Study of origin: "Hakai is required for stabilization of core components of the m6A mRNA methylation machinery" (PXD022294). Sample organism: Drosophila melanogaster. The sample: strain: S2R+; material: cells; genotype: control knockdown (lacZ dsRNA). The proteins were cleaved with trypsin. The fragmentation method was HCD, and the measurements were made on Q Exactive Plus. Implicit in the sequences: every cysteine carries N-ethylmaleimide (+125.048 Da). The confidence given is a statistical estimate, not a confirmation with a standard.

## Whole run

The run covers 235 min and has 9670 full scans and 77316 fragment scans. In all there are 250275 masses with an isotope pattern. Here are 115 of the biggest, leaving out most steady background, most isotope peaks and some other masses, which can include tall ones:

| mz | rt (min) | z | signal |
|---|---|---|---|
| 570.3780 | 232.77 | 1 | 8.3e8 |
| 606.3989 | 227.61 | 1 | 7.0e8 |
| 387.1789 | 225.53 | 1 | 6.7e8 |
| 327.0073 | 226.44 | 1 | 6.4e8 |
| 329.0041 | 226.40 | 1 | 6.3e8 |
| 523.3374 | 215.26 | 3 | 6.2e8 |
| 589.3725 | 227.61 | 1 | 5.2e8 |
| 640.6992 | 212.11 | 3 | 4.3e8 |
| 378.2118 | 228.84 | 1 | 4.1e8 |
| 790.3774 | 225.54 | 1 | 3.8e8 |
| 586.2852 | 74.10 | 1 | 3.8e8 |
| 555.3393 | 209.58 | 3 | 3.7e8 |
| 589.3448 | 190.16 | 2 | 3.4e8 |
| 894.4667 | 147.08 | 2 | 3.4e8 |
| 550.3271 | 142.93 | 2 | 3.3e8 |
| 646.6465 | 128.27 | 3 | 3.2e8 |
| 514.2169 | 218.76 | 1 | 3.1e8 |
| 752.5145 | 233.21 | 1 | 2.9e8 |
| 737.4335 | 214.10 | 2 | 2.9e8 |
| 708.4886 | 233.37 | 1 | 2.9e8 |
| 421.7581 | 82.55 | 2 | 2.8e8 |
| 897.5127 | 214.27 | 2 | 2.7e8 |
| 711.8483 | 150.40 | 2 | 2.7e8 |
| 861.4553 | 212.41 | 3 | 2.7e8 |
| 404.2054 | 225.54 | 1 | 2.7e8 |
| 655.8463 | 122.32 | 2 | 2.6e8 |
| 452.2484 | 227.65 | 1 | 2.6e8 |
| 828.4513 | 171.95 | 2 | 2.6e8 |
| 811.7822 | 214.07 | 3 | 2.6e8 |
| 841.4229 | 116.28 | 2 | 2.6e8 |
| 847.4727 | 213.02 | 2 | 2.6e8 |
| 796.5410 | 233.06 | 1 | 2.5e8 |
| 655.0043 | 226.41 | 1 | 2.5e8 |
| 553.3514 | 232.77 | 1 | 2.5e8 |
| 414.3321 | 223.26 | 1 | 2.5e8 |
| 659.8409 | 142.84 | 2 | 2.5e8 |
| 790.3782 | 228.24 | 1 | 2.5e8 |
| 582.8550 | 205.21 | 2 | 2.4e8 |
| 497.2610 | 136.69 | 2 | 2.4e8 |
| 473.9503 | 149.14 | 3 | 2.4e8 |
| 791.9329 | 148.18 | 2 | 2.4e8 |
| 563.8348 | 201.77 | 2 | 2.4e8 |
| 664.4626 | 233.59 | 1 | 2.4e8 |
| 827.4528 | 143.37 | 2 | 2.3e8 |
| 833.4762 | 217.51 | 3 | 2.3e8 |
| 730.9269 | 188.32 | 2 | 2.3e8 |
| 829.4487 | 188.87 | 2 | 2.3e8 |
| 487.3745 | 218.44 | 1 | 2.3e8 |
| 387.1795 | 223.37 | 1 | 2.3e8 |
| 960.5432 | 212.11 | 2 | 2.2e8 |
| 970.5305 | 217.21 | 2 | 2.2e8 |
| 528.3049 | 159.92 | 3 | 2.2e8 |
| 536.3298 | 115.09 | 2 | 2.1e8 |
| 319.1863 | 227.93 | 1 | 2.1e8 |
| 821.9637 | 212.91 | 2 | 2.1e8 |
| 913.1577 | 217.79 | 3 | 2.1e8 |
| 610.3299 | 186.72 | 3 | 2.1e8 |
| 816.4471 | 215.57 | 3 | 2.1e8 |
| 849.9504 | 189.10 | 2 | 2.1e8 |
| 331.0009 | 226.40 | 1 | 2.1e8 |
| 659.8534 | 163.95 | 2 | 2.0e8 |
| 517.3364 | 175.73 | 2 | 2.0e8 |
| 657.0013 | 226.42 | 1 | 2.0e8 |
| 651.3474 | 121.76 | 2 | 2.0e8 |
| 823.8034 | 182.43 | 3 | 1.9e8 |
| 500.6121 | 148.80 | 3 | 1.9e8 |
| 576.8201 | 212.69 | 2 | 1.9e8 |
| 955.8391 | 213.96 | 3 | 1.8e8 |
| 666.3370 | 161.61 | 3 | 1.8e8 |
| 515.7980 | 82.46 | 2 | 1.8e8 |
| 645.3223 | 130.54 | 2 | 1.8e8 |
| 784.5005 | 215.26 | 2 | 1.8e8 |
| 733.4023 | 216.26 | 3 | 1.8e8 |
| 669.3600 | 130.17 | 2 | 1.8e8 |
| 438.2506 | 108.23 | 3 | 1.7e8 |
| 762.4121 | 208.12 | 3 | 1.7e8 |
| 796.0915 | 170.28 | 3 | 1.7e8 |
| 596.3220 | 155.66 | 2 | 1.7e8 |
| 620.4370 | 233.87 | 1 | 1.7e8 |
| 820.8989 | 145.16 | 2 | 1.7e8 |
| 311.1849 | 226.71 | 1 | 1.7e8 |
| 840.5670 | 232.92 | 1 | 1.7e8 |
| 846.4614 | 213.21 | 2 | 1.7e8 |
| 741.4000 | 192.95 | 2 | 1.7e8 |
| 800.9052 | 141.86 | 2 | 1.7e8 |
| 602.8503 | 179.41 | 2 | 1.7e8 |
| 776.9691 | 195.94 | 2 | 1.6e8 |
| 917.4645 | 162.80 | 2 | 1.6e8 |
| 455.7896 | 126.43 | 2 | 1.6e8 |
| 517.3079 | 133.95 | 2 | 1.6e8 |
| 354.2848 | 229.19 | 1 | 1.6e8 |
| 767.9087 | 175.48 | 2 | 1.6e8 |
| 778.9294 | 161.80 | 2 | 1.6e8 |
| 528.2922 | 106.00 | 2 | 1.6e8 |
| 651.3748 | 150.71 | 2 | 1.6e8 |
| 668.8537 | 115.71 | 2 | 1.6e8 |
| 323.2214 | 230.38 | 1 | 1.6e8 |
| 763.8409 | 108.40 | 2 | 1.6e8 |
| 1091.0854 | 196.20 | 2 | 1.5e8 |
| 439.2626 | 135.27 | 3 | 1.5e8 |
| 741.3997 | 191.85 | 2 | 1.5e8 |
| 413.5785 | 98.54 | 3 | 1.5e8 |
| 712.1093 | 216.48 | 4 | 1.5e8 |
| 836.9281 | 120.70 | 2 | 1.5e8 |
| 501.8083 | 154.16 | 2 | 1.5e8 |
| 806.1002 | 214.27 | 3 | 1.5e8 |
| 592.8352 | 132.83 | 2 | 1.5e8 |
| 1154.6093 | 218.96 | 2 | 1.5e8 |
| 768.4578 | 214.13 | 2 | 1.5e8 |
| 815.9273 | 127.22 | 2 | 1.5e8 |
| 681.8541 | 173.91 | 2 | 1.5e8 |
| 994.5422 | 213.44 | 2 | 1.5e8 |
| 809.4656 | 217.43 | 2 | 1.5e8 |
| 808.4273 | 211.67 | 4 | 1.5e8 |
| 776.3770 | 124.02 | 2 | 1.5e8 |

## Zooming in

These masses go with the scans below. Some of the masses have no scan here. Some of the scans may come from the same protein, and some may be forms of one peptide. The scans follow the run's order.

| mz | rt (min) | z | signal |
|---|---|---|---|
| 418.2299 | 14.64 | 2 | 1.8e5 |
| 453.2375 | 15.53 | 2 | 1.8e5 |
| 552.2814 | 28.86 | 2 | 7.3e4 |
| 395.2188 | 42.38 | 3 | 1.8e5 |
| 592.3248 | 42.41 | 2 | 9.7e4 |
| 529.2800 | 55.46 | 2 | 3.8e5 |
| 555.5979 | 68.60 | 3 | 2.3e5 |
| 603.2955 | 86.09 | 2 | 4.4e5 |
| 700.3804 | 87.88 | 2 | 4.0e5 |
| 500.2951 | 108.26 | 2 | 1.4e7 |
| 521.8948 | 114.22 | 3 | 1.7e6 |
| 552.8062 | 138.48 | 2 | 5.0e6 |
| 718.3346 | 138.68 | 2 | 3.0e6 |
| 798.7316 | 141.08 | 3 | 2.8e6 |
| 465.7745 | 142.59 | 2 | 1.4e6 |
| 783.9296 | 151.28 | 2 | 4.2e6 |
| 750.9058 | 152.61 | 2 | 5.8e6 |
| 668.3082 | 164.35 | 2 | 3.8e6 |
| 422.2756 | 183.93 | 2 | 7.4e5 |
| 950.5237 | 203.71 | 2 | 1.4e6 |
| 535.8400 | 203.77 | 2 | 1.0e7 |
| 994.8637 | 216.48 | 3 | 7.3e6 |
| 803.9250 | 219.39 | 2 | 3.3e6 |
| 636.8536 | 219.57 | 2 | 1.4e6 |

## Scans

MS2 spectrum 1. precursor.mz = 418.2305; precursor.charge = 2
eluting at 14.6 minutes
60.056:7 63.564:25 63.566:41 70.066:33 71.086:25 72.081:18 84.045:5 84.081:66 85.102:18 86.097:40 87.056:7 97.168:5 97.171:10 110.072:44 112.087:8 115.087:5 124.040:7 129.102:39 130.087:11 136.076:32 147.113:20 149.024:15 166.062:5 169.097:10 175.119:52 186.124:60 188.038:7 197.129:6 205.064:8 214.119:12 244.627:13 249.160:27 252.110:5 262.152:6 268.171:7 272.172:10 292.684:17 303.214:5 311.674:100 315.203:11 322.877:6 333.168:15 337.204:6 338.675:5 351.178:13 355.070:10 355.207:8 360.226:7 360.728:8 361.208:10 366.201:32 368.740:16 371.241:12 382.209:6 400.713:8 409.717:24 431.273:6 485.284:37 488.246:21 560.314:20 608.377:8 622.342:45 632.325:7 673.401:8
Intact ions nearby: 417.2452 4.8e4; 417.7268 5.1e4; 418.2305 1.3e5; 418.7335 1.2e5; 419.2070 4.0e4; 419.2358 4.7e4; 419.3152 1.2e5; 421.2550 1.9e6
Ranking:
1. NVHNVPR	confident, 99%
Protein: Smr domain-containing protein (Dmel\CG7139, Q9XZ11)
Explained peaks:
60.056:7 [?] 63.564:25 [?] 63.566:41 [?] 70.066:33 [immonium P] 71.086:25 [?] 72.081:18 [immonium V] 84.045:5 [?] 84.081:66 [?] 85.102:18 [?] 86.097:40 [?] 87.056:7 [a1] 97.168:5 [?] 97.171:10 [?] 110.072:44 [immonium H] 112.087:8 [immonium R-NH3] 115.087:5 [?] 124.040:7 [?] 129.102:39 [?] 130.087:11 [?] 136.076:32 [?] 147.113:20 [?] 149.024:15 [?] 166.062:5 [?] 169.097:10 [?] 175.119:52 [y1] 186.124:60 [a2] 188.038:7 [?] 197.129:6 [int. VP] 205.064:8 [?] 214.119:12 [b2] 244.627:13 [?] 249.160:27 [?] 252.110:5 [int. HN] 262.152:6 [?] 268.171:7 [?] 272.172:10 [y2] 292.684:17 [?] 303.214:5 [?] 311.674:100 [y5++] 315.203:11 [?] 322.877:6 [?] 333.168:15 [b3-H2O] 337.204:6 [?] 338.675:5 [?] 351.178:13 [b3] 355.070:10 [?] 355.207:8 [?] 360.226:7 [?] 360.728:8 [?] 361.208:10 [y6++] 366.201:32 [?] 368.740:16 [?] 371.241:12 [y3] 382.209:6 [?] 400.713:8 [?] 409.717:24 [parent-NH3++] 431.273:6 [?] 485.284:37 [y4] 488.246:21 [?] 560.314:20 [?] 608.377:8 [?] 622.342:45 [y5] 632.325:7 [?] 673.401:8 [?]

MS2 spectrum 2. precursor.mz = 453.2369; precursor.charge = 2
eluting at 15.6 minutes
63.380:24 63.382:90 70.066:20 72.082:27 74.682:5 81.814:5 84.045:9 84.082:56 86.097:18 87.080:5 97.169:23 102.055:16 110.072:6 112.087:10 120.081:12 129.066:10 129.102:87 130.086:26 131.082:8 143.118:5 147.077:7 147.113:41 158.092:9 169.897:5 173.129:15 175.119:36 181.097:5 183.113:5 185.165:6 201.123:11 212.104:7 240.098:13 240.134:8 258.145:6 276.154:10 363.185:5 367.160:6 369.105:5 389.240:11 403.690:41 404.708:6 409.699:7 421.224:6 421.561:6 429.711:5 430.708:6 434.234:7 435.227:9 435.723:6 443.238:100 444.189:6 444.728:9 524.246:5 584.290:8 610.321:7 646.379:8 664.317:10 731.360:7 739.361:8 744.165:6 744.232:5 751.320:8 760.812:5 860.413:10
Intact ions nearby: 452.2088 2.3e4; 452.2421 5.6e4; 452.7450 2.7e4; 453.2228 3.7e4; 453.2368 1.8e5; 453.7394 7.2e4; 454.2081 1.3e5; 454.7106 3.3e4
Ranking: no confident match

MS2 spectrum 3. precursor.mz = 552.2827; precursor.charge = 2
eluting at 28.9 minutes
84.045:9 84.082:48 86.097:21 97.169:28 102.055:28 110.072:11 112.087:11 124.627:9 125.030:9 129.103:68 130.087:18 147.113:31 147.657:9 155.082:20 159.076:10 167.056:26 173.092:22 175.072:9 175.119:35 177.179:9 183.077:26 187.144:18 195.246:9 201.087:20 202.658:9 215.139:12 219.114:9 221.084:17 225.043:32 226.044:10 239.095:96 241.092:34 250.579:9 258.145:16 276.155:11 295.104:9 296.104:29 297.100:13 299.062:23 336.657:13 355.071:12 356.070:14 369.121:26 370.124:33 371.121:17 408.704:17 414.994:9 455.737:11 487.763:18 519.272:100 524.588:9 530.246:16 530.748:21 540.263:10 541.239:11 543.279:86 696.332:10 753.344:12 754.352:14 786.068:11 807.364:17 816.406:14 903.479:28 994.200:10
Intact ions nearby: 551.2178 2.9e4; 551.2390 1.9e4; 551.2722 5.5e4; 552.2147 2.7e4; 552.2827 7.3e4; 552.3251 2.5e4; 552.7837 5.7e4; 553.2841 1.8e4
Ranking: none found

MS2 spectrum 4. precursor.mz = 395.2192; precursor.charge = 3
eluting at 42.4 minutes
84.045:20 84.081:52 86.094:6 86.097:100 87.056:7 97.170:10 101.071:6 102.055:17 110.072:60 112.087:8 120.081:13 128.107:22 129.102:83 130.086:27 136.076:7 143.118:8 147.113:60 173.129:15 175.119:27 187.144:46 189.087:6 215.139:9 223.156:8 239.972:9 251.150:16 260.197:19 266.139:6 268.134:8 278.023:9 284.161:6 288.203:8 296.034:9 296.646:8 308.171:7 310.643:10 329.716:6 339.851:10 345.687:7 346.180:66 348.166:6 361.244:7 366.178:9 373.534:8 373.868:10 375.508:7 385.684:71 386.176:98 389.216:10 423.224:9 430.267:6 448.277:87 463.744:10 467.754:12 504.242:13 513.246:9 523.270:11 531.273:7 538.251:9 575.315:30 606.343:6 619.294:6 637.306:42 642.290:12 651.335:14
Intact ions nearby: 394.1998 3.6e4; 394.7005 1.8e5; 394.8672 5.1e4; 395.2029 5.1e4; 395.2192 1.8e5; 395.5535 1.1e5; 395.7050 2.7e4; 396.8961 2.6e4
Ranking:
1. GLHSANGVSTIK	confident, 99%
Protein: Smr domain-containing protein (Dmel\CG7139, Q9XZ11)
Explained peaks:
84.045:20 [?] 84.081:52 [immonium K-NH3] 86.094:6 [?] 86.097:100 [immonium L/I] 87.056:7 [immonium N] 97.170:10 [?] 101.071:6 [?] 102.055:17 [?] 110.072:60 [immonium H] 112.087:8 [?] 120.081:13 [?] 128.107:22 [?] 129.102:83 [y1-H2O] 130.086:27 [y1-NH3] 136.076:7 [?] 143.118:8 [a2] 147.113:60 [y1] 173.129:15 [?] 175.119:27 [?] 187.144:46 [?] 189.087:6 [?] 215.139:9 [?] 223.156:8 [?] 239.972:9 [?] 251.150:16 [?] 260.197:19 [y2] 266.139:6 [?] 268.134:8 [?] 278.023:9 [?] 284.161:6 [?] 288.203:8 [?] 296.034:9 [?] 296.646:8 [?] 308.171:7 [b3] 310.643:10 [b7-NH3++] 329.716:6 [?] 339.851:10 [?] 345.687:7 [?] 346.180:66 [?] 348.166:6 [?] 361.244:7 [y3] 366.178:9 [?] 373.534:8 [?] 373.868:10 [?] 375.508:7 [?] 385.684:71 [?] 386.176:98 [?] 389.216:10 [parent-H2O+++] 423.224:9 [?] 430.267:6 [y4-H2O] 448.277:87 [y4] 463.744:10 [?] 467.754:12 [?] 504.242:13 [?] 513.246:9 [?] 523.270:11 [?] 531.273:7 [?] 538.251:9 [?] 575.315:30 [?] 606.343:6 [?] 619.294:6 [b7-H2O] 637.306:42 [b7] 642.290:12 [?] 651.335:14 [?]

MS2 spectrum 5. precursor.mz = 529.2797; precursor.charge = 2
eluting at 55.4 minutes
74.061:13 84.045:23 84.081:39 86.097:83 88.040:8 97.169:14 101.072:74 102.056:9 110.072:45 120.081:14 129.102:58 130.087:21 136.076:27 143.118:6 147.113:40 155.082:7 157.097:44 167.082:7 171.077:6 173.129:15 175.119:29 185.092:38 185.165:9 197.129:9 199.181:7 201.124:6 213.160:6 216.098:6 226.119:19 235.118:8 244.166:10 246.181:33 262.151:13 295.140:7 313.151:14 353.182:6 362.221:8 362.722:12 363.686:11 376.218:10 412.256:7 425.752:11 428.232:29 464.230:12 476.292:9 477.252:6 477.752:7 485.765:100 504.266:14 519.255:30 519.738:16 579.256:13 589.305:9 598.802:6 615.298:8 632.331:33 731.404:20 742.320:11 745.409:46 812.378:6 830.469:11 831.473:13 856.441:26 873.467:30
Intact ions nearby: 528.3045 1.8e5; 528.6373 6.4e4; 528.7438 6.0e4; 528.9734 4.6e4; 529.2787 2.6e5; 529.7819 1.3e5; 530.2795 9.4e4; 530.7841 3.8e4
Ranking:
1. SPQLQEEVK	confident, 99%
Protein: Smr domain-containing protein (Dmel\CG7139, Q9XZ11)
Explained peaks:
74.061:13 [?] 84.045:23 [immonium E-H2O] 84.081:39 [immonium K-NH3] 86.097:83 [immonium L/I] 88.040:8 [?] 97.169:14 [?] 101.072:74 [immonium Q] 102.056:9 [immonium E] 110.072:45 [?] 120.081:14 [?] 129.102:58 [y1-H2O] 130.087:21 [y1-NH3] 136.076:27 [?] 143.118:6 [?] 147.113:40 [y1] 155.082:7 [?] 157.097:44 [a2] 167.082:7 [b2-H2O] 171.077:6 [?] 173.129:15 [?] 175.119:29 [?] 185.092:38 [b2] 185.165:9 [?] 197.129:9 [?] 199.181:7 [?] 201.124:6 [?] 213.160:6 [?] 216.098:6 [?] 226.119:19 [int. PQ] 235.118:8 [?] 244.166:10 [?] 246.181:33 [y2] 262.151:13 [?] 295.140:7 [b3-H2O] 313.151:14 [b3] 353.182:6 [?] 362.221:8 [?] 362.722:12 [?] 363.686:11 [?] 376.218:10 [?] 412.256:7 [?] 425.752:11 [?] 428.232:29 [y7-H2O++] 464.230:12 [?] 476.292:9 [?] 477.252:6 [y8-NH3++] 477.752:7 [y8-NH3++ 13C] 485.765:100 [y8++] 504.266:14 [y4] 519.255:30 [?] 519.738:16 [?] 579.256:13 [?] 589.305:9 [?] 598.802:6 [?] 615.298:8 [y5-NH3] 632.331:33 [y5] 731.404:20 [?] 742.320:11 [?] 745.409:46 [y6] 812.378:6 [b7] 830.469:11 [?] 831.473:13 [?] 856.441:26 [y7-NH3] 873.467:30 [y7]

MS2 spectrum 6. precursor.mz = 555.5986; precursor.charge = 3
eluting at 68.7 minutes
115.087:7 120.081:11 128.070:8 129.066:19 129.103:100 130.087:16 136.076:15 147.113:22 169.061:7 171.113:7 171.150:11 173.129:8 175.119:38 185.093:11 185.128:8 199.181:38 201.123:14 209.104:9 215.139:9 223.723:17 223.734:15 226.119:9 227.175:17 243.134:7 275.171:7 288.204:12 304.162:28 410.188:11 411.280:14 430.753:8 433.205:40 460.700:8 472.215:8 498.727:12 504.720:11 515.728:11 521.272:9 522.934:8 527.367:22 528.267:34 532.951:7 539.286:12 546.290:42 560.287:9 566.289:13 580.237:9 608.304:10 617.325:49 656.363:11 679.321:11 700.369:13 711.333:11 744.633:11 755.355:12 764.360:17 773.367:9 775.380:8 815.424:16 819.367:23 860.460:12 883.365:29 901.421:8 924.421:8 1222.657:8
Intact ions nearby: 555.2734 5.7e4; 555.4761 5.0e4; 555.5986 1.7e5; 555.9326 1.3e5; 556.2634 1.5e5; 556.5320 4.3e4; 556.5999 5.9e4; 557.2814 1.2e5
Ranking:
1. EGEKLSEQM[+15.9949]ALEER	confident, 99%
Protein: Smr domain-containing protein (Dmel\CG7139, Q9XZ11)
Explained peaks:
115.087:7 [?] 120.081:11 [?] 128.070:8 [?] 129.066:19 [?] 129.103:100 [?] 130.087:16 [?] 136.076:15 [?] 147.113:22 [?] 169.061:7 [b2-H2O] 171.113:7 [?] 171.150:11 [?] 173.129:8 [?] 175.119:38 [y1] 185.093:11 [?] 185.128:8 [?] 199.181:38 [?] 201.123:14 [?] 209.104:9 [?] 215.139:9 [?] 223.723:17 [?] 223.734:15 [?] 226.119:9 [?] 227.175:17 [?] 243.134:7 [?] 275.171:7 [?] 288.204:12 [?] 304.162:28 [y2] 410.188:11 [?] 411.280:14 [?] 430.753:8 [?] 433.205:40 [y3] 460.700:8 [?] 472.215:8 [?] 498.727:12 [?] 504.720:11 [?] 515.728:11 [b9-H2O++] 521.272:9 [?] 522.934:8 [?] 527.367:22 [?] 528.267:34 [?] 532.951:7 [?] 539.286:12 [b5-H2O] 546.290:42 [y4] 560.287:9 [?] 566.289:13 [?] 580.237:9 [?] 608.304:10 [?] 617.325:49 [y5] 656.363:11 [?] 679.321:11 [?] 700.369:13 [?] 711.333:11 [?] 744.633:11 [?] 755.355:12 [b7-H2O] 764.360:17 [y6] 773.367:9 [b7] 775.380:8 [?] 815.424:16 [?] 819.367:23 [?] 860.460:12 [?] 883.365:29 [?] 901.421:8 [b8] 924.421:8 [?] 1222.657:8 [?]

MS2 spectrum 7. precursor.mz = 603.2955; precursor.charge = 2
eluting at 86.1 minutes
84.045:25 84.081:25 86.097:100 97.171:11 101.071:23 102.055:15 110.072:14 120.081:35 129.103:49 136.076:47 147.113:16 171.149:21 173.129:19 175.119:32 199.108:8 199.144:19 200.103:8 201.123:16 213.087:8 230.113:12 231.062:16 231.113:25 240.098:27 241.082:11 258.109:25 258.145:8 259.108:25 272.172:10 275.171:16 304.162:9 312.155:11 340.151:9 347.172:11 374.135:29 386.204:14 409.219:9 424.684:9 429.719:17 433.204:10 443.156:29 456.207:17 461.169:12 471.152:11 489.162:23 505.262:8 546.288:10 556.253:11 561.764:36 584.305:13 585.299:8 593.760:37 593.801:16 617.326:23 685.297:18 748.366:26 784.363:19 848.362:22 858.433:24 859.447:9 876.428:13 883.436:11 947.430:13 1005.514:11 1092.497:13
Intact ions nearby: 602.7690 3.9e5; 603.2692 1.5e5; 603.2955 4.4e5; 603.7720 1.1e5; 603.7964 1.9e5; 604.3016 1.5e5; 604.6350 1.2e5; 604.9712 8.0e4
Against scan 6, the neutral mass is about 459.20 Da lighter. The peaks in common include scan 6's y1, y2, y3, y4 and y5.
Ranking:
1. LSEQMALEER	confident, 99%
Protein: Smr domain-containing protein (Dmel\CG7139, Q9XZ11)
Explained peaks:
84.045:25 [immonium E-H2O] 84.081:25 [?] 86.097:100 [immonium L/I] 97.171:11 [?] 101.071:23 [immonium Q] 102.055:15 [immonium E] 110.072:14 [?] 120.081:35 [?] 129.103:49 [?] 136.076:47 [?] 147.113:16 [?] 171.149:21 [?] 173.129:19 [a2] 175.119:32 [y1] 199.108:8 [?] 199.144:19 [?] 200.103:8 [?] 201.123:16 [b2] 213.087:8 [?] 230.113:12 [?] 231.062:16 [?] 231.113:25 [?] 240.098:27 [?] 241.082:11 [?] 258.109:25 [?] 258.145:8 [?] 259.108:25 [?] 272.172:10 [?] 275.171:16 [?] 304.162:9 [y2] 312.155:11 [b3-H2O] 340.151:9 [?] 347.172:11 [?] 374.135:29 [?] 386.204:14 [?] 409.219:9 [?] 424.684:9 [?] 429.719:17 [?] 433.204:10 [y3] 443.156:29 [?] 456.207:17 [?] 461.169:12 [?] 471.152:11 [?] 489.162:23 [?] 505.262:8 [?] 546.288:10 [y4] 556.253:11 [?] 561.764:36 [?] 584.305:13 [?] 585.299:8 [?] 593.760:37 [?] 593.801:16 [?] 617.326:23 [y5] 685.297:18 [?] 748.366:26 [y6] 784.363:19 [?] 848.362:22 [?] 858.433:24 [?] 859.447:9 [?] 876.428:13 [y7] 883.436:11 [?] 947.430:13 [?] 1005.514:11 [?] 1092.497:13 [y9]

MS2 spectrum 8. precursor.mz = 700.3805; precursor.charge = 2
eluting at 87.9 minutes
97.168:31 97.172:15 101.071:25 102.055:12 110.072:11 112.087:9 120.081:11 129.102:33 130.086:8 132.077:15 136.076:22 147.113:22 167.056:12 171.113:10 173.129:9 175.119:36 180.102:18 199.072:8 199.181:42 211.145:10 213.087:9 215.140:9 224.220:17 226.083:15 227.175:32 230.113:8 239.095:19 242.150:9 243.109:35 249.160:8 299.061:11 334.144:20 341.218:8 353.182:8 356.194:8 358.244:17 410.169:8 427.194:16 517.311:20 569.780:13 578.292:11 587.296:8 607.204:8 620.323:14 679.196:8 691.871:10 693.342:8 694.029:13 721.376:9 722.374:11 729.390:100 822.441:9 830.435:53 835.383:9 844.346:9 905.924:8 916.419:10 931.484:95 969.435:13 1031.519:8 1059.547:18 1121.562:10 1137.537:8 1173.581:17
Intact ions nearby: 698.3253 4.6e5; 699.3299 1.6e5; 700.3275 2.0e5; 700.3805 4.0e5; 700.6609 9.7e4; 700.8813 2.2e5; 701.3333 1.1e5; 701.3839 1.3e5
Ranking:
1. LLNQTTPDTLQR	confident, 99%
Protein: [F-actin]-monooxygenase Mical (Mical, Q86BA1)
Explained peaks:
97.168:31 [?] 97.172:15 [?] 101.071:25 [immonium Q] 102.055:12 [?] 110.072:11 [?] 112.087:9 [immonium R-NH3] 120.081:11 [?] 129.102:33 [?] 130.086:8 [?] 132.077:15 [?] 136.076:22 [?] 147.113:22 [?] 167.056:12 [?] 171.113:10 [?] 173.129:9 [?] 175.119:36 [y1] 180.102:18 [?] 199.072:8 [?] 199.181:42 [a2] 211.145:10 [?] 213.087:9 [int. PD] 215.140:9 [int. TL] 224.220:17 [?] 226.083:15 [?] 227.175:32 [b2] 230.113:8 [int. QT] 239.095:19 [?] 242.150:9 [int. LQ] 243.109:35 [int. NQ] 249.160:8 [?] 299.061:11 [?] 334.144:20 [?] 341.218:8 [b3] 353.182:8 [?] 356.194:8 [y6-H2O++] 358.244:17 [?] 410.169:8 [?] 427.194:16 [?] 517.311:20 [y4] 569.780:13 [?] 578.292:11 [y10-H2O++] 587.296:8 [y10++] 607.204:8 [?] 620.323:14 [?] 679.196:8 [?] 691.871:10 [parent-NH3++] 693.342:8 [?] 694.029:13 [?] 721.376:9 [?] 722.374:11 [?] 729.390:100 [y6] 822.441:9 [?] 830.435:53 [y7] 835.383:9 [?] 844.346:9 [?] 905.924:8 [?] 916.419:10 [?] 931.484:95 [y8] 969.435:13 [?] 1031.519:8 [?] 1059.547:18 [y9] 1121.562:10 [?] 1137.537:8 [?] 1173.581:17 [y10]

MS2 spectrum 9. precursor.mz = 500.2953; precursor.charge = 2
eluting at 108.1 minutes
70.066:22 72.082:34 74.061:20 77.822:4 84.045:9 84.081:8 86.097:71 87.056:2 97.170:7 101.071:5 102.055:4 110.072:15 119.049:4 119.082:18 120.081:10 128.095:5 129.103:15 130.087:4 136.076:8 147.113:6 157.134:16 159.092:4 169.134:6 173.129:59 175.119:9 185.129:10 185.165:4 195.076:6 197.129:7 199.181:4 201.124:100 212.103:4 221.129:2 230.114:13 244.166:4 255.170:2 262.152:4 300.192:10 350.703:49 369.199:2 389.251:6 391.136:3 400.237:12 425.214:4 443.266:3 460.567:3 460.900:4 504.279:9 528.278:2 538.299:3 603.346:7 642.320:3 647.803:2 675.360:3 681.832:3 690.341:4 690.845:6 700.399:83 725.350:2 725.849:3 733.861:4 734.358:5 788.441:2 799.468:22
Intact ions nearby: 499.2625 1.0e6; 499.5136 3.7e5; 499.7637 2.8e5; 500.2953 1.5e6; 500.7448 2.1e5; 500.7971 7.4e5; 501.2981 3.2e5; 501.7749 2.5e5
Ranking: no confident match

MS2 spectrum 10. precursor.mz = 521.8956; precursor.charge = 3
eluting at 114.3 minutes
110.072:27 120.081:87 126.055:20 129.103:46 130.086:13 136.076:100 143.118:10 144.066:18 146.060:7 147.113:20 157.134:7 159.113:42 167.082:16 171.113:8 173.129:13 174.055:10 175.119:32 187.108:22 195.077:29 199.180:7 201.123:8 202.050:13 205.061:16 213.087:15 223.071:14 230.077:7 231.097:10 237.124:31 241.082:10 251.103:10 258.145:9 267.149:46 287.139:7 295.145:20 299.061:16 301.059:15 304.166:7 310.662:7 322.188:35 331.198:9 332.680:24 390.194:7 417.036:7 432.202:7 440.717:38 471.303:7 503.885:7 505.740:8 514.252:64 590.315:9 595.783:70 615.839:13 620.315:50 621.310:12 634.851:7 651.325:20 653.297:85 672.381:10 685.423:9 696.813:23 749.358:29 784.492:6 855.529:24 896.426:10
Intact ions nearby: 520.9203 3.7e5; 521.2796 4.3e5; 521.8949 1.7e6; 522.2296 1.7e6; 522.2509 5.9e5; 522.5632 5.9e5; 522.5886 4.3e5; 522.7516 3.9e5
Ranking: not identified

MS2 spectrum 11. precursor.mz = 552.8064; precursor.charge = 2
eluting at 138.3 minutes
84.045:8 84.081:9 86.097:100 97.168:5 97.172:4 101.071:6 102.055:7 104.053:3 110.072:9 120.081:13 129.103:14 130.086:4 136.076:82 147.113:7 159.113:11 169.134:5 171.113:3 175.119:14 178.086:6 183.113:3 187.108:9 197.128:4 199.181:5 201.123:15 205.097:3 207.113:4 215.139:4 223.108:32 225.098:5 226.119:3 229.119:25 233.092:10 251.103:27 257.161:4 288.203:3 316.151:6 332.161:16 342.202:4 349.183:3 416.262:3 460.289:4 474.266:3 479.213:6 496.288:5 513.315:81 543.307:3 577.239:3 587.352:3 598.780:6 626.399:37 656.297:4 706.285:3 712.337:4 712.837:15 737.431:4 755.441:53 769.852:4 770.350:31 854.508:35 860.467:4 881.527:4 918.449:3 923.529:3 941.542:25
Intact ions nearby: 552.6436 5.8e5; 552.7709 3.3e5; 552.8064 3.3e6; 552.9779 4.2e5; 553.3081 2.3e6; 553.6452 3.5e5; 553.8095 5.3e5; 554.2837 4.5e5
Ranking:
1. YSVELPQLR	confident, 99%
Protein: Smr domain-containing protein (Dmel\CG7139, Q9XZ11)
Explained peaks:
84.045:8 [immonium E-H2O] 84.081:9 [?] 86.097:100 [immonium L/I] 97.168:5 [?] 97.172:4 [?] 101.071:6 [immonium Q] 102.055:7 [immonium E] 104.053:3 [?] 110.072:9 [?] 120.081:13 [?] 129.103:14 [?] 130.086:4 [?] 136.076:82 [immonium Y] 147.113:7 [?] 159.113:11 [int. SV-CO] 169.134:5 [?] 171.113:3 [?] 175.119:14 [y1] 178.086:6 [?] 183.113:3 [?] 187.108:9 [int. SV] 197.128:4 [?] 199.181:5 [?] 201.123:15 [int. VE-CO] 205.097:3 [?] 207.113:4 [?] 215.139:4 [?] 223.108:32 [a2] 225.098:5 [?] 226.119:3 [int. PQ] 229.119:25 [int. VE] 233.092:10 [b2-H2O] 251.103:27 [b2] 257.161:4 [y4++] 288.203:3 [y2] 316.151:6 [int. SVE] 332.161:16 [b3-H2O] 342.202:4 [int. VEL] 349.183:3 [?] 416.262:3 [y3] 460.289:4 [?] 474.266:3 [?] 479.213:6 [b4] 496.288:5 [y4-NH3] 513.315:81 [y4] 543.307:3 [?] 577.239:3 [?] 587.352:3 [?] 598.780:6 [?] 626.399:37 [y5] 656.297:4 [?] 706.285:3 [?] 712.337:4 [?] 712.837:15 [?] 737.431:4 [y6-H2O] 755.441:53 [y6] 769.852:4 [?] 770.350:31 [?] 854.508:35 [y7] 860.467:4 [?] 881.527:4 [?] 918.449:3 [?] 923.529:3 [y8-H2O] 941.542:25 [y8]

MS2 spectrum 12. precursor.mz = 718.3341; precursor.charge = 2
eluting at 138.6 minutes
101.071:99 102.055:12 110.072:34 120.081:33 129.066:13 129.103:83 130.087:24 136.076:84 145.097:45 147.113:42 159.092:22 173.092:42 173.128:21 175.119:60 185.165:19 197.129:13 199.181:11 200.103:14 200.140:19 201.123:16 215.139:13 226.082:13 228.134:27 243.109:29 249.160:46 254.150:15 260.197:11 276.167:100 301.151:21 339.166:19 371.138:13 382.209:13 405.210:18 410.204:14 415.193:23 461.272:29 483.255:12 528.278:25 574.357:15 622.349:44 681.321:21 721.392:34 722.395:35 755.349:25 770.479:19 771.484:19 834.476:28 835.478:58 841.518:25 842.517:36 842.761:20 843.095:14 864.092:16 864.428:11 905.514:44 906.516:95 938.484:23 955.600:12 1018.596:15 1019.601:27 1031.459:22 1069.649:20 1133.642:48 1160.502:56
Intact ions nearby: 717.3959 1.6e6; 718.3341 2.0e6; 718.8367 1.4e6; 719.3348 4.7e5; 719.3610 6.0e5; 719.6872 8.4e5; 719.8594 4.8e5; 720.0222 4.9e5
Ranking:
1. CAALRDFEETR	confident, 99%
Protein: Smr domain-containing protein (Dmel\CG7139, Q9XZ11)
Explained peaks:
101.071:99 [?] 102.055:12 [immonium E] 110.072:34 [?] 120.081:33 [immonium F] 129.066:13 [?] 129.103:83 [?] 130.087:24 [?] 136.076:84 [?] 145.097:45 [?] 147.113:42 [?] 159.092:22 [?] 173.092:42 [?] 173.128:21 [?] 175.119:60 [y1] 185.165:19 [?] 197.129:13 [?] 199.181:11 [?] 200.103:14 [?] 200.140:19 [?] 201.123:16 [?] 215.139:13 [?] 226.082:13 [?] 228.134:27 [?] 243.109:29 [?] 249.160:46 [?] 254.150:15 [?] 260.197:11 [?] 276.167:100 [y2] 301.151:21 [?] 339.166:19 [?] 371.138:13 [b3] 382.209:13 [?] 405.210:18 [y3] 410.204:14 [?] 415.193:23 [?] 461.272:29 [?] 483.255:12 [?] 528.278:25 [?] 574.357:15 [?] 622.349:44 [?] 681.321:21 [y5] 721.392:34 [?] 722.395:35 [?] 755.349:25 [b6] 770.479:19 [?] 771.484:19 [?] 834.476:28 [?] 835.478:58 [?] 841.518:25 [?] 842.517:36 [?] 842.761:20 [?] 843.095:14 [?] 864.092:16 [?] 864.428:11 [?] 905.514:44 [?] 906.516:95 [?] 938.484:23 [?] 955.600:12 [?] 1018.596:15 [?] 1019.601:27 [?] 1031.459:22 [b8] 1069.649:20 [?] 1133.642:48 [?] 1160.502:56 [b9]
Apparently also in the isolation window: TAQNLAIM[+15.9949]LGGSLK, charge 2, m/z 716.90; its peaks: y1 147.113, b2 173.092, y2 260.197, b3 301.151, b4 415.193, y5 461.272, b5 528.278, y6 574.357, y7 721.392, y8 834.476, y9 905.514, y10 1018.596

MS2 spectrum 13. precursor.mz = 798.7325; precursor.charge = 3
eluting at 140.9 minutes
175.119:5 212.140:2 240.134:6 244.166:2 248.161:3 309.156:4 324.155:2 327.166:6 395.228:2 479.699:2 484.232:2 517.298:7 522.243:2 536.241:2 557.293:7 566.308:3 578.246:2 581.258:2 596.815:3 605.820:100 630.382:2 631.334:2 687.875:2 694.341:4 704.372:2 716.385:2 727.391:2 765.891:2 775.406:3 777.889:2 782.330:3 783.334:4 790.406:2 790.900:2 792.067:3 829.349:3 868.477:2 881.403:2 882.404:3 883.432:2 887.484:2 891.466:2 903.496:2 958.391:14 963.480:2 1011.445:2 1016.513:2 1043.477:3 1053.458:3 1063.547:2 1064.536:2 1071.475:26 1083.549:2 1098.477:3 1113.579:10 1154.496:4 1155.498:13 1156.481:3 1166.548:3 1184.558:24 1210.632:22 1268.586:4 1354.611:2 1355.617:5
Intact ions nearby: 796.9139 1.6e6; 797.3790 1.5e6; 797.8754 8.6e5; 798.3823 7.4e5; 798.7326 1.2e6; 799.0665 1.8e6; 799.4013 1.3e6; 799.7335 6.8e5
Ranking:
1. AQFHTEDELLPPEQELPTATK	confident, 99%
Protein: Smr domain-containing protein (Dmel\CG7139, Q9XZ11)
Explained peaks:
175.119:5 [?] 212.140:2 [?] 240.134:6 [?] 244.166:2 [?] 248.161:3 [y2] 309.156:4 [?] 324.155:2 [int. PPE] 327.166:6 [?] 395.228:2 [?] 479.699:2 [b8++] 484.232:2 [b4] 517.298:7 [y5] 522.243:2 [?] 536.241:2 [b9++] 557.293:7 [y10++] 566.308:3 [?] 578.246:2 [?] 581.258:2 [int. PPEQE] 596.815:3 [y11-H2O++] 605.820:100 [y11++] 630.382:2 [y6] 631.334:2 [?] 687.875:2 [?] 694.341:4 [int. PPEQEL] 704.372:2 [?] 716.385:2 [?] 727.391:2 [?] 765.891:2 [?] 775.406:3 [?] 777.889:2 [?] 782.330:3 [?] 783.334:4 [?] 790.406:2 [?] 790.900:2 [?] 792.067:3 [?] 829.349:3 [b7] 868.477:2 [?] 881.403:2 [?] 882.404:3 [?] 883.432:2 [?] 887.484:2 [y8] 891.466:2 [?] 903.496:2 [?] 958.391:14 [b8] 963.480:2 [?] 1011.445:2 [?] 1016.513:2 [?] 1043.477:3 [a9] 1053.458:3 [b9-H2O] 1063.547:2 [?] 1064.536:2 [?] 1071.475:26 [b9] 1083.549:2 [?] 1098.477:3 [?] 1113.579:10 [y10] 1154.496:4 [?] 1155.498:13 [?] 1156.481:3 [?] 1166.548:3 [b10-H2O] 1184.558:24 [b10] 1210.632:22 [y11] 1268.586:4 [?] 1354.611:2 [?] 1355.617:5 [?]

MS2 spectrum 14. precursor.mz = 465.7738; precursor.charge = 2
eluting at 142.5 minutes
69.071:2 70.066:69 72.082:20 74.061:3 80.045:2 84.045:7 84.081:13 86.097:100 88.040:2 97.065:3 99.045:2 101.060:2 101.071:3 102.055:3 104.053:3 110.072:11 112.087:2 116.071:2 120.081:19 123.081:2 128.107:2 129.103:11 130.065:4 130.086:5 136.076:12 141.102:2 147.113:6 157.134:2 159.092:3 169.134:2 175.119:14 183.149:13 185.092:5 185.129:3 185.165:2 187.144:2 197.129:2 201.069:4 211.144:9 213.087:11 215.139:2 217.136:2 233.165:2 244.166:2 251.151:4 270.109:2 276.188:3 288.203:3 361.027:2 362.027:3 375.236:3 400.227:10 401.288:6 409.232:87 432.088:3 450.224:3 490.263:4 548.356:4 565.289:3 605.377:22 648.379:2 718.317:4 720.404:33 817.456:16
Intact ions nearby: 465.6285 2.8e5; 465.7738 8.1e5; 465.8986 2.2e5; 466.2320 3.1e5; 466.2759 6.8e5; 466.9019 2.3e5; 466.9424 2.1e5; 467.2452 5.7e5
Ranking:
1. LPDGFLIR	confident, 99%
Protein: Tudor domain-containing protein krimp (krimp, A1ZAC4)
Explained peaks:
69.071:2 [?] 70.066:69 [immonium P] 72.082:20 [?] 74.061:3 [?] 80.045:2 [?] 84.045:7 [?] 84.081:13 [?] 86.097:100 [immonium L/I] 88.040:2 [immonium D] 97.065:3 [?] 99.045:2 [?] 101.060:2 [?] 101.071:3 [?] 102.055:3 [?] 104.053:3 [?] 110.072:11 [?] 112.087:2 [immonium R-NH3] 116.071:2 [?] 120.081:19 [immonium F] 123.081:2 [?] 128.107:2 [?] 129.103:11 [?] 130.065:4 [?] 130.086:5 [?] 136.076:12 [?] 141.102:2 [?] 147.113:6 [?] 157.134:2 [?] 159.092:3 [?] 169.134:2 [?] 175.119:14 [y1] 183.149:13 [a2] 185.092:5 [int. PD-CO] 185.129:3 [?] 185.165:2 [?] 187.144:2 [?] 197.129:2 [?] 201.069:4 [?] 211.144:9 [b2] 213.087:11 [int. PD] 215.139:2 [?] 217.136:2 [?] 233.165:2 [?] 244.166:2 [?] 251.151:4 [?] 270.109:2 [int. PDG] 276.188:3 [?] 288.203:3 [y2] 361.027:2 [?] 362.027:3 [?] 375.236:3 [?] 400.227:10 [y7-H2O++] 401.288:6 [y3] 409.232:87 [y7++] 432.088:3 [?] 450.224:3 [?] 490.263:4 [?] 548.356:4 [y4] 565.289:3 [?] 605.377:22 [y5] 648.379:2 [?] 718.317:4 [?] 720.404:33 [y6] 817.456:16 [y7]

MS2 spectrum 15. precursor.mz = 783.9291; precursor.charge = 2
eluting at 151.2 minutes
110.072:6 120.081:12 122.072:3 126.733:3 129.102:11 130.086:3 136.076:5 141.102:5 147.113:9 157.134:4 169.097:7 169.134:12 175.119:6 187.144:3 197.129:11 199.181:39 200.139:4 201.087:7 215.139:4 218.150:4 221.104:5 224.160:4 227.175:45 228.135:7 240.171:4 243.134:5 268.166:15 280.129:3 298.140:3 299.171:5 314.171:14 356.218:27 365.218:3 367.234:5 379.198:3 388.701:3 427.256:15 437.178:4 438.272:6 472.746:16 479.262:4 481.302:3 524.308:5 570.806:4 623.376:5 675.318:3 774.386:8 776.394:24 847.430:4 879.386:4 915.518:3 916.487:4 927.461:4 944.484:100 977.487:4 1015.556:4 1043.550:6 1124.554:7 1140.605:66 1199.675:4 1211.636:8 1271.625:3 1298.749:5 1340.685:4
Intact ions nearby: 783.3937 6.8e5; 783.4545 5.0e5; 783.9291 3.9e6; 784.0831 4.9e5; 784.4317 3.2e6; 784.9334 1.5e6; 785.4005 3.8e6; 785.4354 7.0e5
Ranking:
1. LLEAPVPAPAENAFK	confident, 98%
Protein: Smr domain-containing protein (Dmel\CG7139, Q9XZ11)
Explained peaks:
110.072:6 [?] 120.081:12 [immonium F] 122.072:3 [?] 126.733:3 [?] 129.102:11 [y1-H2O] 130.086:3 [y1-NH3] 136.076:5 [?] 141.102:5 [int. AP-CO] 147.113:9 [y1] 157.134:4 [?] 169.097:7 [int. AP] 169.134:12 [int. PV-CO] 175.119:6 [?] 187.144:3 [?] 197.129:11 [int. PV] 199.181:39 [a2] 200.139:4 [?] 201.087:7 [int. EA] 215.139:4 [int. LE-CO] 218.150:4 [?] 221.104:5 [?] 224.160:4 [?] 227.175:45 [b2] 228.135:7 [?] 240.171:4 [?] 243.134:5 [int. LE] 268.166:15 [int. APV] 280.129:3 [int. EAP-H2O] 298.140:3 [int. EAP] 299.171:5 [?] 314.171:14 [int. LEA] 356.218:27 [b3] 365.218:3 [y3] 367.234:5 [?] 379.198:3 [?] 388.701:3 [y7++] 427.256:15 [b4] 437.178:4 [?] 438.272:6 [?] 472.746:16 [y9++] 479.262:4 [y4] 481.302:3 [?] 524.308:5 [b5] 570.806:4 [y11++] 623.376:5 [b6] 675.318:3 [?] 774.386:8 [?] 776.394:24 [y7] 847.430:4 [y8] 879.386:4 [?] 915.518:3 [?] 916.487:4 [?] 927.461:4 [y9-NH3] 944.484:100 [y9] 977.487:4 [?] 1015.556:4 [?] 1043.550:6 [y10] 1124.554:7 [?] 1140.605:66 [y11] 1199.675:4 [?] 1211.636:8 [y12] 1271.625:3 [?] 1298.749:5 [?] 1340.685:4 [y13]

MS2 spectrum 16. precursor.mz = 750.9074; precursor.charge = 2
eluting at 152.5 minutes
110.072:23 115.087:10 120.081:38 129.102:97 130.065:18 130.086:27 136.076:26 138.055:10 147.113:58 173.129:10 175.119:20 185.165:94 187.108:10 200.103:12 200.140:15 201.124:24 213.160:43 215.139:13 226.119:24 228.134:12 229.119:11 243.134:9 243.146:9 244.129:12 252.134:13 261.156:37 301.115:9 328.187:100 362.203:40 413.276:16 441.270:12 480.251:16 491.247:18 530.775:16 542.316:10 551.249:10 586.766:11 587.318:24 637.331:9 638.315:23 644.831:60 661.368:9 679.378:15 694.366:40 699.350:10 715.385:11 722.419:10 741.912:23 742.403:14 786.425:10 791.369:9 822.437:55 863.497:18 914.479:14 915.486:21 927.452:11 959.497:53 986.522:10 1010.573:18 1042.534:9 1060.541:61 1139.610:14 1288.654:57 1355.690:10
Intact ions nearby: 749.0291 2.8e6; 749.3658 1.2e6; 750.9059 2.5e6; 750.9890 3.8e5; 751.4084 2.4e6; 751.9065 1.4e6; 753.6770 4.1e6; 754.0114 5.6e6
Ranking: unassigned

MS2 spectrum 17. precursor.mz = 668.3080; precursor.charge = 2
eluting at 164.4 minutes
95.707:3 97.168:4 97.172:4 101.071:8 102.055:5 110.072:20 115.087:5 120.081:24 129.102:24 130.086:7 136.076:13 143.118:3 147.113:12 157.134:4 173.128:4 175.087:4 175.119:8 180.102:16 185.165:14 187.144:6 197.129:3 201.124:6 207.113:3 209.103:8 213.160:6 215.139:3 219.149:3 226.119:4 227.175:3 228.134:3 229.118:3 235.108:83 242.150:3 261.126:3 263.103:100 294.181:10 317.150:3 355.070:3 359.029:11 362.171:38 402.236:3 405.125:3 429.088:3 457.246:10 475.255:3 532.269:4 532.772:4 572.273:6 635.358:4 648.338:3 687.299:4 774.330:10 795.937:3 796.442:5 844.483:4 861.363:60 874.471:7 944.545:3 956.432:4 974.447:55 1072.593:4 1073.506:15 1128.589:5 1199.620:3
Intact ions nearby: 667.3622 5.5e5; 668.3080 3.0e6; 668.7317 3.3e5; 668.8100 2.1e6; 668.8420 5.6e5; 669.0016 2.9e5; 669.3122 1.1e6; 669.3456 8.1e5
Ranking:
1. DFVLSSDDYFK	confident, 99%
Protein: Smr domain-containing protein (Dmel\CG7139, Q9XZ11)
Explained peaks:
95.707:3 [?] 97.168:4 [?] 97.172:4 [?] 101.071:8 [?] 102.055:5 [?] 110.072:20 [?] 115.087:5 [?] 120.081:24 [immonium F] 129.102:24 [y1-H2O] 130.086:7 [y1-NH3] 136.076:13 [immonium Y] 143.118:3 [?] 147.113:12 [y1] 157.134:4 [?] 173.128:4 [int. LS-CO] 175.087:4 [?] 175.119:8 [?] 180.102:16 [?] 185.165:14 [int. VL-CO] 187.144:6 [?] 197.129:3 [?] 201.124:6 [int. LS] 207.113:3 [?] 209.103:8 [?] 213.160:6 [int. VL] 215.139:3 [?] 219.149:3 [?] 226.119:4 [?] 227.175:3 [?] 228.134:3 [?] 229.118:3 [?] 235.108:83 [a2] 242.150:3 [?] 261.126:3 [?] 263.103:100 [b2] 294.181:10 [y2] 317.150:3 [?] 355.070:3 [?] 359.029:11 [?] 362.171:38 [b3] 402.236:3 [?] 405.125:3 [int. SSDD] 429.088:3 [?] 457.246:10 [y3] 475.255:3 [b4] 532.269:4 [?] 532.772:4 [?] 572.273:6 [y4] 635.358:4 [?] 648.338:3 [?] 687.299:4 [y5] 774.330:10 [y6] 795.937:3 [?] 796.442:5 [?] 844.483:4 [?] 861.363:60 [y7] 874.471:7 [?] 944.545:3 [?] 956.432:4 [y8-H2O] 974.447:55 [y8] 1072.593:4 [?] 1073.506:15 [y9] 1128.589:5 [?] 1199.620:3 [?]

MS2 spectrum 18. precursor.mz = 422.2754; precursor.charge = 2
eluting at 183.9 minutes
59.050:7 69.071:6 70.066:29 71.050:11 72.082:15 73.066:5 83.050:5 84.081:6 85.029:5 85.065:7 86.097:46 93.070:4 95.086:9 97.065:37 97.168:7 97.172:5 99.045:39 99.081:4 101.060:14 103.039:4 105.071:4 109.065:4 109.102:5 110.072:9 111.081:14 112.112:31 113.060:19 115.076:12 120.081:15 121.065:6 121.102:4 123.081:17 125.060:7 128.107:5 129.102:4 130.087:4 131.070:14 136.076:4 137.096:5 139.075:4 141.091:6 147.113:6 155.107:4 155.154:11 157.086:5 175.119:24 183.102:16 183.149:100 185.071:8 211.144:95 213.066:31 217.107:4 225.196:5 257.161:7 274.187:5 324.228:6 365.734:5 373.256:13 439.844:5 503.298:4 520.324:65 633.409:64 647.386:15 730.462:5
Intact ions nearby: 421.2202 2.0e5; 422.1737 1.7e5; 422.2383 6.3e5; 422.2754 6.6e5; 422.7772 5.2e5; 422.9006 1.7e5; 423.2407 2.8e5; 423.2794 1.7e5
Ranking:
1. LPLVFVR	probable, 95%
Protein: Isoform C of Histone-lysine N-methyltransferase, H3 lysine-79 specific (gpp, Q8INR6-2)
Explained peaks:
59.050:7 [?] 69.071:6 [?] 70.066:29 [immonium P] 71.050:11 [?] 72.082:15 [immonium V] 73.066:5 [?] 83.050:5 [?] 84.081:6 [?] 85.029:5 [?] 85.065:7 [?] 86.097:46 [immonium L/I] 93.070:4 [?] 95.086:9 [?] 97.065:37 [?] 97.168:7 [?] 97.172:5 [?] 99.045:39 [?] 99.081:4 [?] 101.060:14 [?] 103.039:4 [?] 105.071:4 [?] 109.065:4 [?] 109.102:5 [?] 110.072:9 [?] 111.081:14 [?] 112.112:31 [?] 113.060:19 [?] 115.076:12 [?] 120.081:15 [immonium F] 121.065:6 [?] 121.102:4 [?] 123.081:17 [?] 125.060:7 [?] 128.107:5 [?] 129.102:4 [?] 130.087:4 [?] 131.070:14 [?] 136.076:4 [?] 137.096:5 [?] 139.075:4 [?] 141.091:6 [?] 147.113:6 [?] 155.107:4 [?] 155.154:11 [?] 157.086:5 [?] 175.119:24 [y1] 183.102:16 [?] 183.149:100 [a2] 185.071:8 [?] 211.144:95 [b2] 213.066:31 [?] 217.107:4 [?] 225.196:5 [?] 257.161:7 [y2-NH3] 274.187:5 [y2] 324.228:6 [b3] 365.734:5 [y6++] 373.256:13 [?] 439.844:5 [?] 503.298:4 [y4-NH3] 520.324:65 [y4] 633.409:64 [y5] 647.386:15 [?] 730.462:5 [y6]

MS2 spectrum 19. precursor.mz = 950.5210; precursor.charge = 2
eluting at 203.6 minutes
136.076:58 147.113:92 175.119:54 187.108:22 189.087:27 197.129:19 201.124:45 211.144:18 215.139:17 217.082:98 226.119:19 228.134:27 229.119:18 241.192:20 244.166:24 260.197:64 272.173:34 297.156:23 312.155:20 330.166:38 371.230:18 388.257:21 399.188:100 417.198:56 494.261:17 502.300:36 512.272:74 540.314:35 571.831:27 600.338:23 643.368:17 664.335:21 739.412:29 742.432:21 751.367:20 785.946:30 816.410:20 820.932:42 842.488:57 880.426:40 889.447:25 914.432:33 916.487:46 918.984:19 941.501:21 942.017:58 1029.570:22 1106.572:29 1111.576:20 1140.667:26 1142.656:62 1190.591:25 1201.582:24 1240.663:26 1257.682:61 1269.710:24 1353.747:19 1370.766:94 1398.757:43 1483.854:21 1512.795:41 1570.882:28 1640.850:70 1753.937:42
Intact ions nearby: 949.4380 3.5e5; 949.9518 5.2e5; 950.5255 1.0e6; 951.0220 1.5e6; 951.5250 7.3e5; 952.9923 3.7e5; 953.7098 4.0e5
Ranking:
1. SELSIIDLLREENQIK	confident, 99%
Protein: Smr domain-containing protein (Dmel\CG7139, Q9XZ11)
Explained peaks:
136.076:58 [?] 147.113:92 [y1] 175.119:54 [?] 187.108:22 [?] 189.087:27 [a2] 197.129:19 [?] 201.124:45 [int. LS] 211.144:18 [?] 215.139:17 [?] 217.082:98 [b2] 226.119:19 [?] 228.134:27 [?] 229.119:18 [int. ID] 241.192:20 [?] 244.166:24 [?] 260.197:64 [y2] 272.173:34 [?] 297.156:23 [?] 312.155:20 [b3-H2O] 330.166:38 [b3] 371.230:18 [y3-NH3] 388.257:21 [y3] 399.188:100 [b4-H2O] 417.198:56 [b4] 494.261:17 [?] 502.300:36 [y4] 512.272:74 [b5-H2O] 540.314:35 [?] 571.831:27 [y9++] 600.338:23 [?] 643.368:17 [b6] 664.335:21 [?] 739.412:29 [?] 742.432:21 [y12++] 751.367:20 [?] 785.946:30 [y13++] 816.410:20 [?] 820.932:42 [b14++] 842.488:57 [y14++] 880.426:40 [?] 889.447:25 [?] 914.432:33 [?] 916.487:46 [y7] 918.984:19 [?] 941.501:21 [?] 942.017:58 [parent-NH3++] 1029.570:22 [y8] 1106.572:29 [?] 1111.576:20 [?] 1140.667:26 [b10] 1142.656:62 [y9] 1190.591:25 [?] 1201.582:24 [?] 1240.663:26 [y10-NH3] 1257.682:61 [y10] 1269.710:24 [b11] 1353.747:19 [y11-NH3] 1370.766:94 [y11] 1398.757:43 [b12] 1483.854:21 [y12] 1512.795:41 [b13] 1570.882:28 [y13] 1640.850:70 [b14] 1753.937:42 [b15]

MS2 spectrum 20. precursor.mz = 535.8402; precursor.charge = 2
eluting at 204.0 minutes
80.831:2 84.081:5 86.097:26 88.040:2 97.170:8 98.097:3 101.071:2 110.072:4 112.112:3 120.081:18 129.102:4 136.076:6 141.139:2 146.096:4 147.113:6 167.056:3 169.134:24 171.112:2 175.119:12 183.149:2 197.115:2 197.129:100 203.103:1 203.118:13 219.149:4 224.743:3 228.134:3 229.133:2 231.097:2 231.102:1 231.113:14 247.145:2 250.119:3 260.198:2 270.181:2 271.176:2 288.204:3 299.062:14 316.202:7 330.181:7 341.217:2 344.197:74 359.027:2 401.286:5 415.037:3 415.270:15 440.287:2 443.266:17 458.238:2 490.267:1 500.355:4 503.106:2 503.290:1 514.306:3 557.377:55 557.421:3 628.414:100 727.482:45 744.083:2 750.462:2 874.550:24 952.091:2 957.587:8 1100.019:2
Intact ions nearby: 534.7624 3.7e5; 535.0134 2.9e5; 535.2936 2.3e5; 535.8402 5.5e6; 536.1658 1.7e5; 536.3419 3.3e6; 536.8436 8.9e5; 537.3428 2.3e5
Ranking: no reliable match

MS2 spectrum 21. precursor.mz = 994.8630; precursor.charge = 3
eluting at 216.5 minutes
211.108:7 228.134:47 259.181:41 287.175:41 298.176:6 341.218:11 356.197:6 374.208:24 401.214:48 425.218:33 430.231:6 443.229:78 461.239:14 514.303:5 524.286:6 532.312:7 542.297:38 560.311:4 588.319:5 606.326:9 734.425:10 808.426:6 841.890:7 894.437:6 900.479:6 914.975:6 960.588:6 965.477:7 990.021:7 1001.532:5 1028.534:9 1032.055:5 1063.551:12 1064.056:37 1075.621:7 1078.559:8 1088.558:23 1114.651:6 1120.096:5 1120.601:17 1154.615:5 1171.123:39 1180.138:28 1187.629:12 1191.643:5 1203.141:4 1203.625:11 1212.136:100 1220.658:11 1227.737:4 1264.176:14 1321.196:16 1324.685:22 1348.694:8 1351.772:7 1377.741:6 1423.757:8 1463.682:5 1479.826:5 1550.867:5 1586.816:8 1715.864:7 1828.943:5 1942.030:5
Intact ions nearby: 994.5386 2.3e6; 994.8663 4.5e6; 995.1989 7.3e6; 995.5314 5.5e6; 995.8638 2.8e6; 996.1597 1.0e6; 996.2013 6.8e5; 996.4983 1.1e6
Ranking: not identified

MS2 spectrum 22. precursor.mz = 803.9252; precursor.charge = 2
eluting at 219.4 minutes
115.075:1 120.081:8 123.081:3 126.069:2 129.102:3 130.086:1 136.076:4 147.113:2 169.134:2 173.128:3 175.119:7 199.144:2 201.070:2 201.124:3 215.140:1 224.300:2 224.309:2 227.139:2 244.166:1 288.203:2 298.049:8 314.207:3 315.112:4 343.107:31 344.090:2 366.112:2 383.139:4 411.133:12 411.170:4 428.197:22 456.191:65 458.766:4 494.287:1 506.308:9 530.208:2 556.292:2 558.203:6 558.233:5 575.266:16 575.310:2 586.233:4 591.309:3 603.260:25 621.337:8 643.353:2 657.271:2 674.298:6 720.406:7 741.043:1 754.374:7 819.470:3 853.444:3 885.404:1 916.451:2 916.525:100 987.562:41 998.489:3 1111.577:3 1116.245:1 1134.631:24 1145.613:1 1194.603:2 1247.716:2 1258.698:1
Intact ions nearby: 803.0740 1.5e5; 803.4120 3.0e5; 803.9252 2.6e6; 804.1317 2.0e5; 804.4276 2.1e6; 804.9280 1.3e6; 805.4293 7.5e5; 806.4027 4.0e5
Ranking: no reliable match

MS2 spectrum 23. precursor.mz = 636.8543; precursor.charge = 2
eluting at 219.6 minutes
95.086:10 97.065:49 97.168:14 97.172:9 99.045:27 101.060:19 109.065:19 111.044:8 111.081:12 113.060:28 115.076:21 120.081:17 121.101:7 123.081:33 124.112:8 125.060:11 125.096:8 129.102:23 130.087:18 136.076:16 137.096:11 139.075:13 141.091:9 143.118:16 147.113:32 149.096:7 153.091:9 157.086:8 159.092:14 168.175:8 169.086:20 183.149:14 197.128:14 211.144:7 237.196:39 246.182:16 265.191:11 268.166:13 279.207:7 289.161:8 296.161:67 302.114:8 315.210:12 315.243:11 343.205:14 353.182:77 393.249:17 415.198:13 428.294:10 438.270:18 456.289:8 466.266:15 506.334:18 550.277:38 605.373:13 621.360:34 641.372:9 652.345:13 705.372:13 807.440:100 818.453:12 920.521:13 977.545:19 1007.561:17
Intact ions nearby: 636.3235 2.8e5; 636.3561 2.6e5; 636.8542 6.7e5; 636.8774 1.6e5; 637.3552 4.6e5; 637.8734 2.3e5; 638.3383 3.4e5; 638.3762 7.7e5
Ranking:
1. [-17.0265]-QLAGLWDLFVK	confident, 99%
Protein: Smr domain-containing protein (Dmel\CG7139, Q9XZ11)
Explained peaks:
95.086:10 [?] 97.065:49 [?] 97.168:14 [?] 97.172:9 [?] 99.045:27 [?] 101.060:19 [?] 109.065:19 [?] 111.044:8 [?] 111.081:12 [?] 113.060:28 [?] 115.076:21 [?] 120.081:17 [immonium F] 121.101:7 [?] 123.081:33 [?] 124.112:8 [?] 125.060:11 [?] 125.096:8 [?] 129.102:23 [y1-H2O] 130.087:18 [y1-NH3] 136.076:16 [?] 137.096:11 [?] 139.075:13 [?] 141.091:9 [?] 143.118:16 [?] 147.113:32 [y1] 149.096:7 [?] 153.091:9 [?] 157.086:8 [?] 159.092:14 [immonium W] 168.175:8 [?] 169.086:20 [?] 183.149:14 [?] 197.128:14 [a2] 211.144:7 [?] 237.196:39 [?] 246.182:16 [y2] 265.191:11 [?] 268.166:13 [a3] 279.207:7 [?] 289.161:8 [?] 296.161:67 [b3] 302.114:8 [int. WD] 315.210:12 [?] 315.243:11 [?] 343.205:14 [?] 353.182:77 [b4] 393.249:17 [y3] 415.198:13 [int. LWD] 428.294:10 [?] 438.270:18 [a5] 456.289:8 [?] 466.266:15 [b5] 506.334:18 [y4] 550.277:38 [?] 605.373:13 [?] 621.360:34 [y5] 641.372:9 [?] 652.345:13 [b6] 705.372:13 [?] 807.440:100 [y6] 818.453:12 [?] 920.521:13 [y7] 977.545:19 [y8] 1007.561:17 [?]

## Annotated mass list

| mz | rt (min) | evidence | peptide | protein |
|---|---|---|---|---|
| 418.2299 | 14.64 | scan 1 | NVHNVPR | Smr domain-containing protein (Q9XZ11) |
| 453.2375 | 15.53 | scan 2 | unassigned | - |
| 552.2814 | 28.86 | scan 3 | unassigned | - |
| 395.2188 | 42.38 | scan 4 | GLHSANGVSTIK | Smr domain-containing protein (Q9XZ11) |
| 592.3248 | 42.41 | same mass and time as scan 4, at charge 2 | GLHSANGVSTIK | Smr domain-containing protein (Q9XZ11) |
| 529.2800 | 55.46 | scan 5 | SPQLQEEVK | Smr domain-containing protein (Q9XZ11) |
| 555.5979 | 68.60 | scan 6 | EGEKLSEQM[+15.9949]ALEER | Smr domain-containing protein (Q9XZ11) |
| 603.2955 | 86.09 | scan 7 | LSEQMALEER | Smr domain-containing protein (Q9XZ11) |
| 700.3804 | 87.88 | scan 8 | LLNQTTPDTLQR | Mical |
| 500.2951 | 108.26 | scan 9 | unassigned | - |
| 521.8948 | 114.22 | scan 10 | unassigned | - |
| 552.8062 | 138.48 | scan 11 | YSVELPQLR | Smr domain-containing protein (Q9XZ11) |
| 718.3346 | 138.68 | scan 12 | CAALRDFEETR | Smr domain-containing protein (Q9XZ11) |
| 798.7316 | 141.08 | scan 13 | AQFHTEDELLPPEQELPTATK | Smr domain-containing protein (Q9XZ11) |
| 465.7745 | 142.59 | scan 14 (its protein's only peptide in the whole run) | LPDGFLIR | krimp (rests on one peptide) |
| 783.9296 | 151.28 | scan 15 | LLEAPVPAPAENAFK | Smr domain-containing protein (Q9XZ11) |
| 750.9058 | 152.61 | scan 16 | unassigned | - |
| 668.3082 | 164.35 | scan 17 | DFVLSSDDYFK | Smr domain-containing protein (Q9XZ11) |
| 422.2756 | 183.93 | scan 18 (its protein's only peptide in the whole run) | LPLVFVR | gpp (rests on one peptide) |
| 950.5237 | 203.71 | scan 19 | SELSIIDLLREENQIK | Smr domain-containing protein (Q9XZ11) |
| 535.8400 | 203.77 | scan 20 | unassigned | - |
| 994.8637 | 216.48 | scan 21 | unassigned | - |
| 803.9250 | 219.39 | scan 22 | unassigned | - |
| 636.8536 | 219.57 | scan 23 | [-17.0265]-QLAGLWDLFVK | Smr domain-containing protein (Q9XZ11) |

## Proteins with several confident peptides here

- Scans 1, 4, 5, 6, 7, 11, 12, 13, 15, 17, 19 and 23: 12 peptides of Smr domain-containing protein (Dmel\CG7139, Q9XZ11). These scans cover residues 137-147, 227-233, 260-268, 287-301, 349-364, 403-413, 581-601, 752-765, 793-812 and 922-933 of its 969 residues.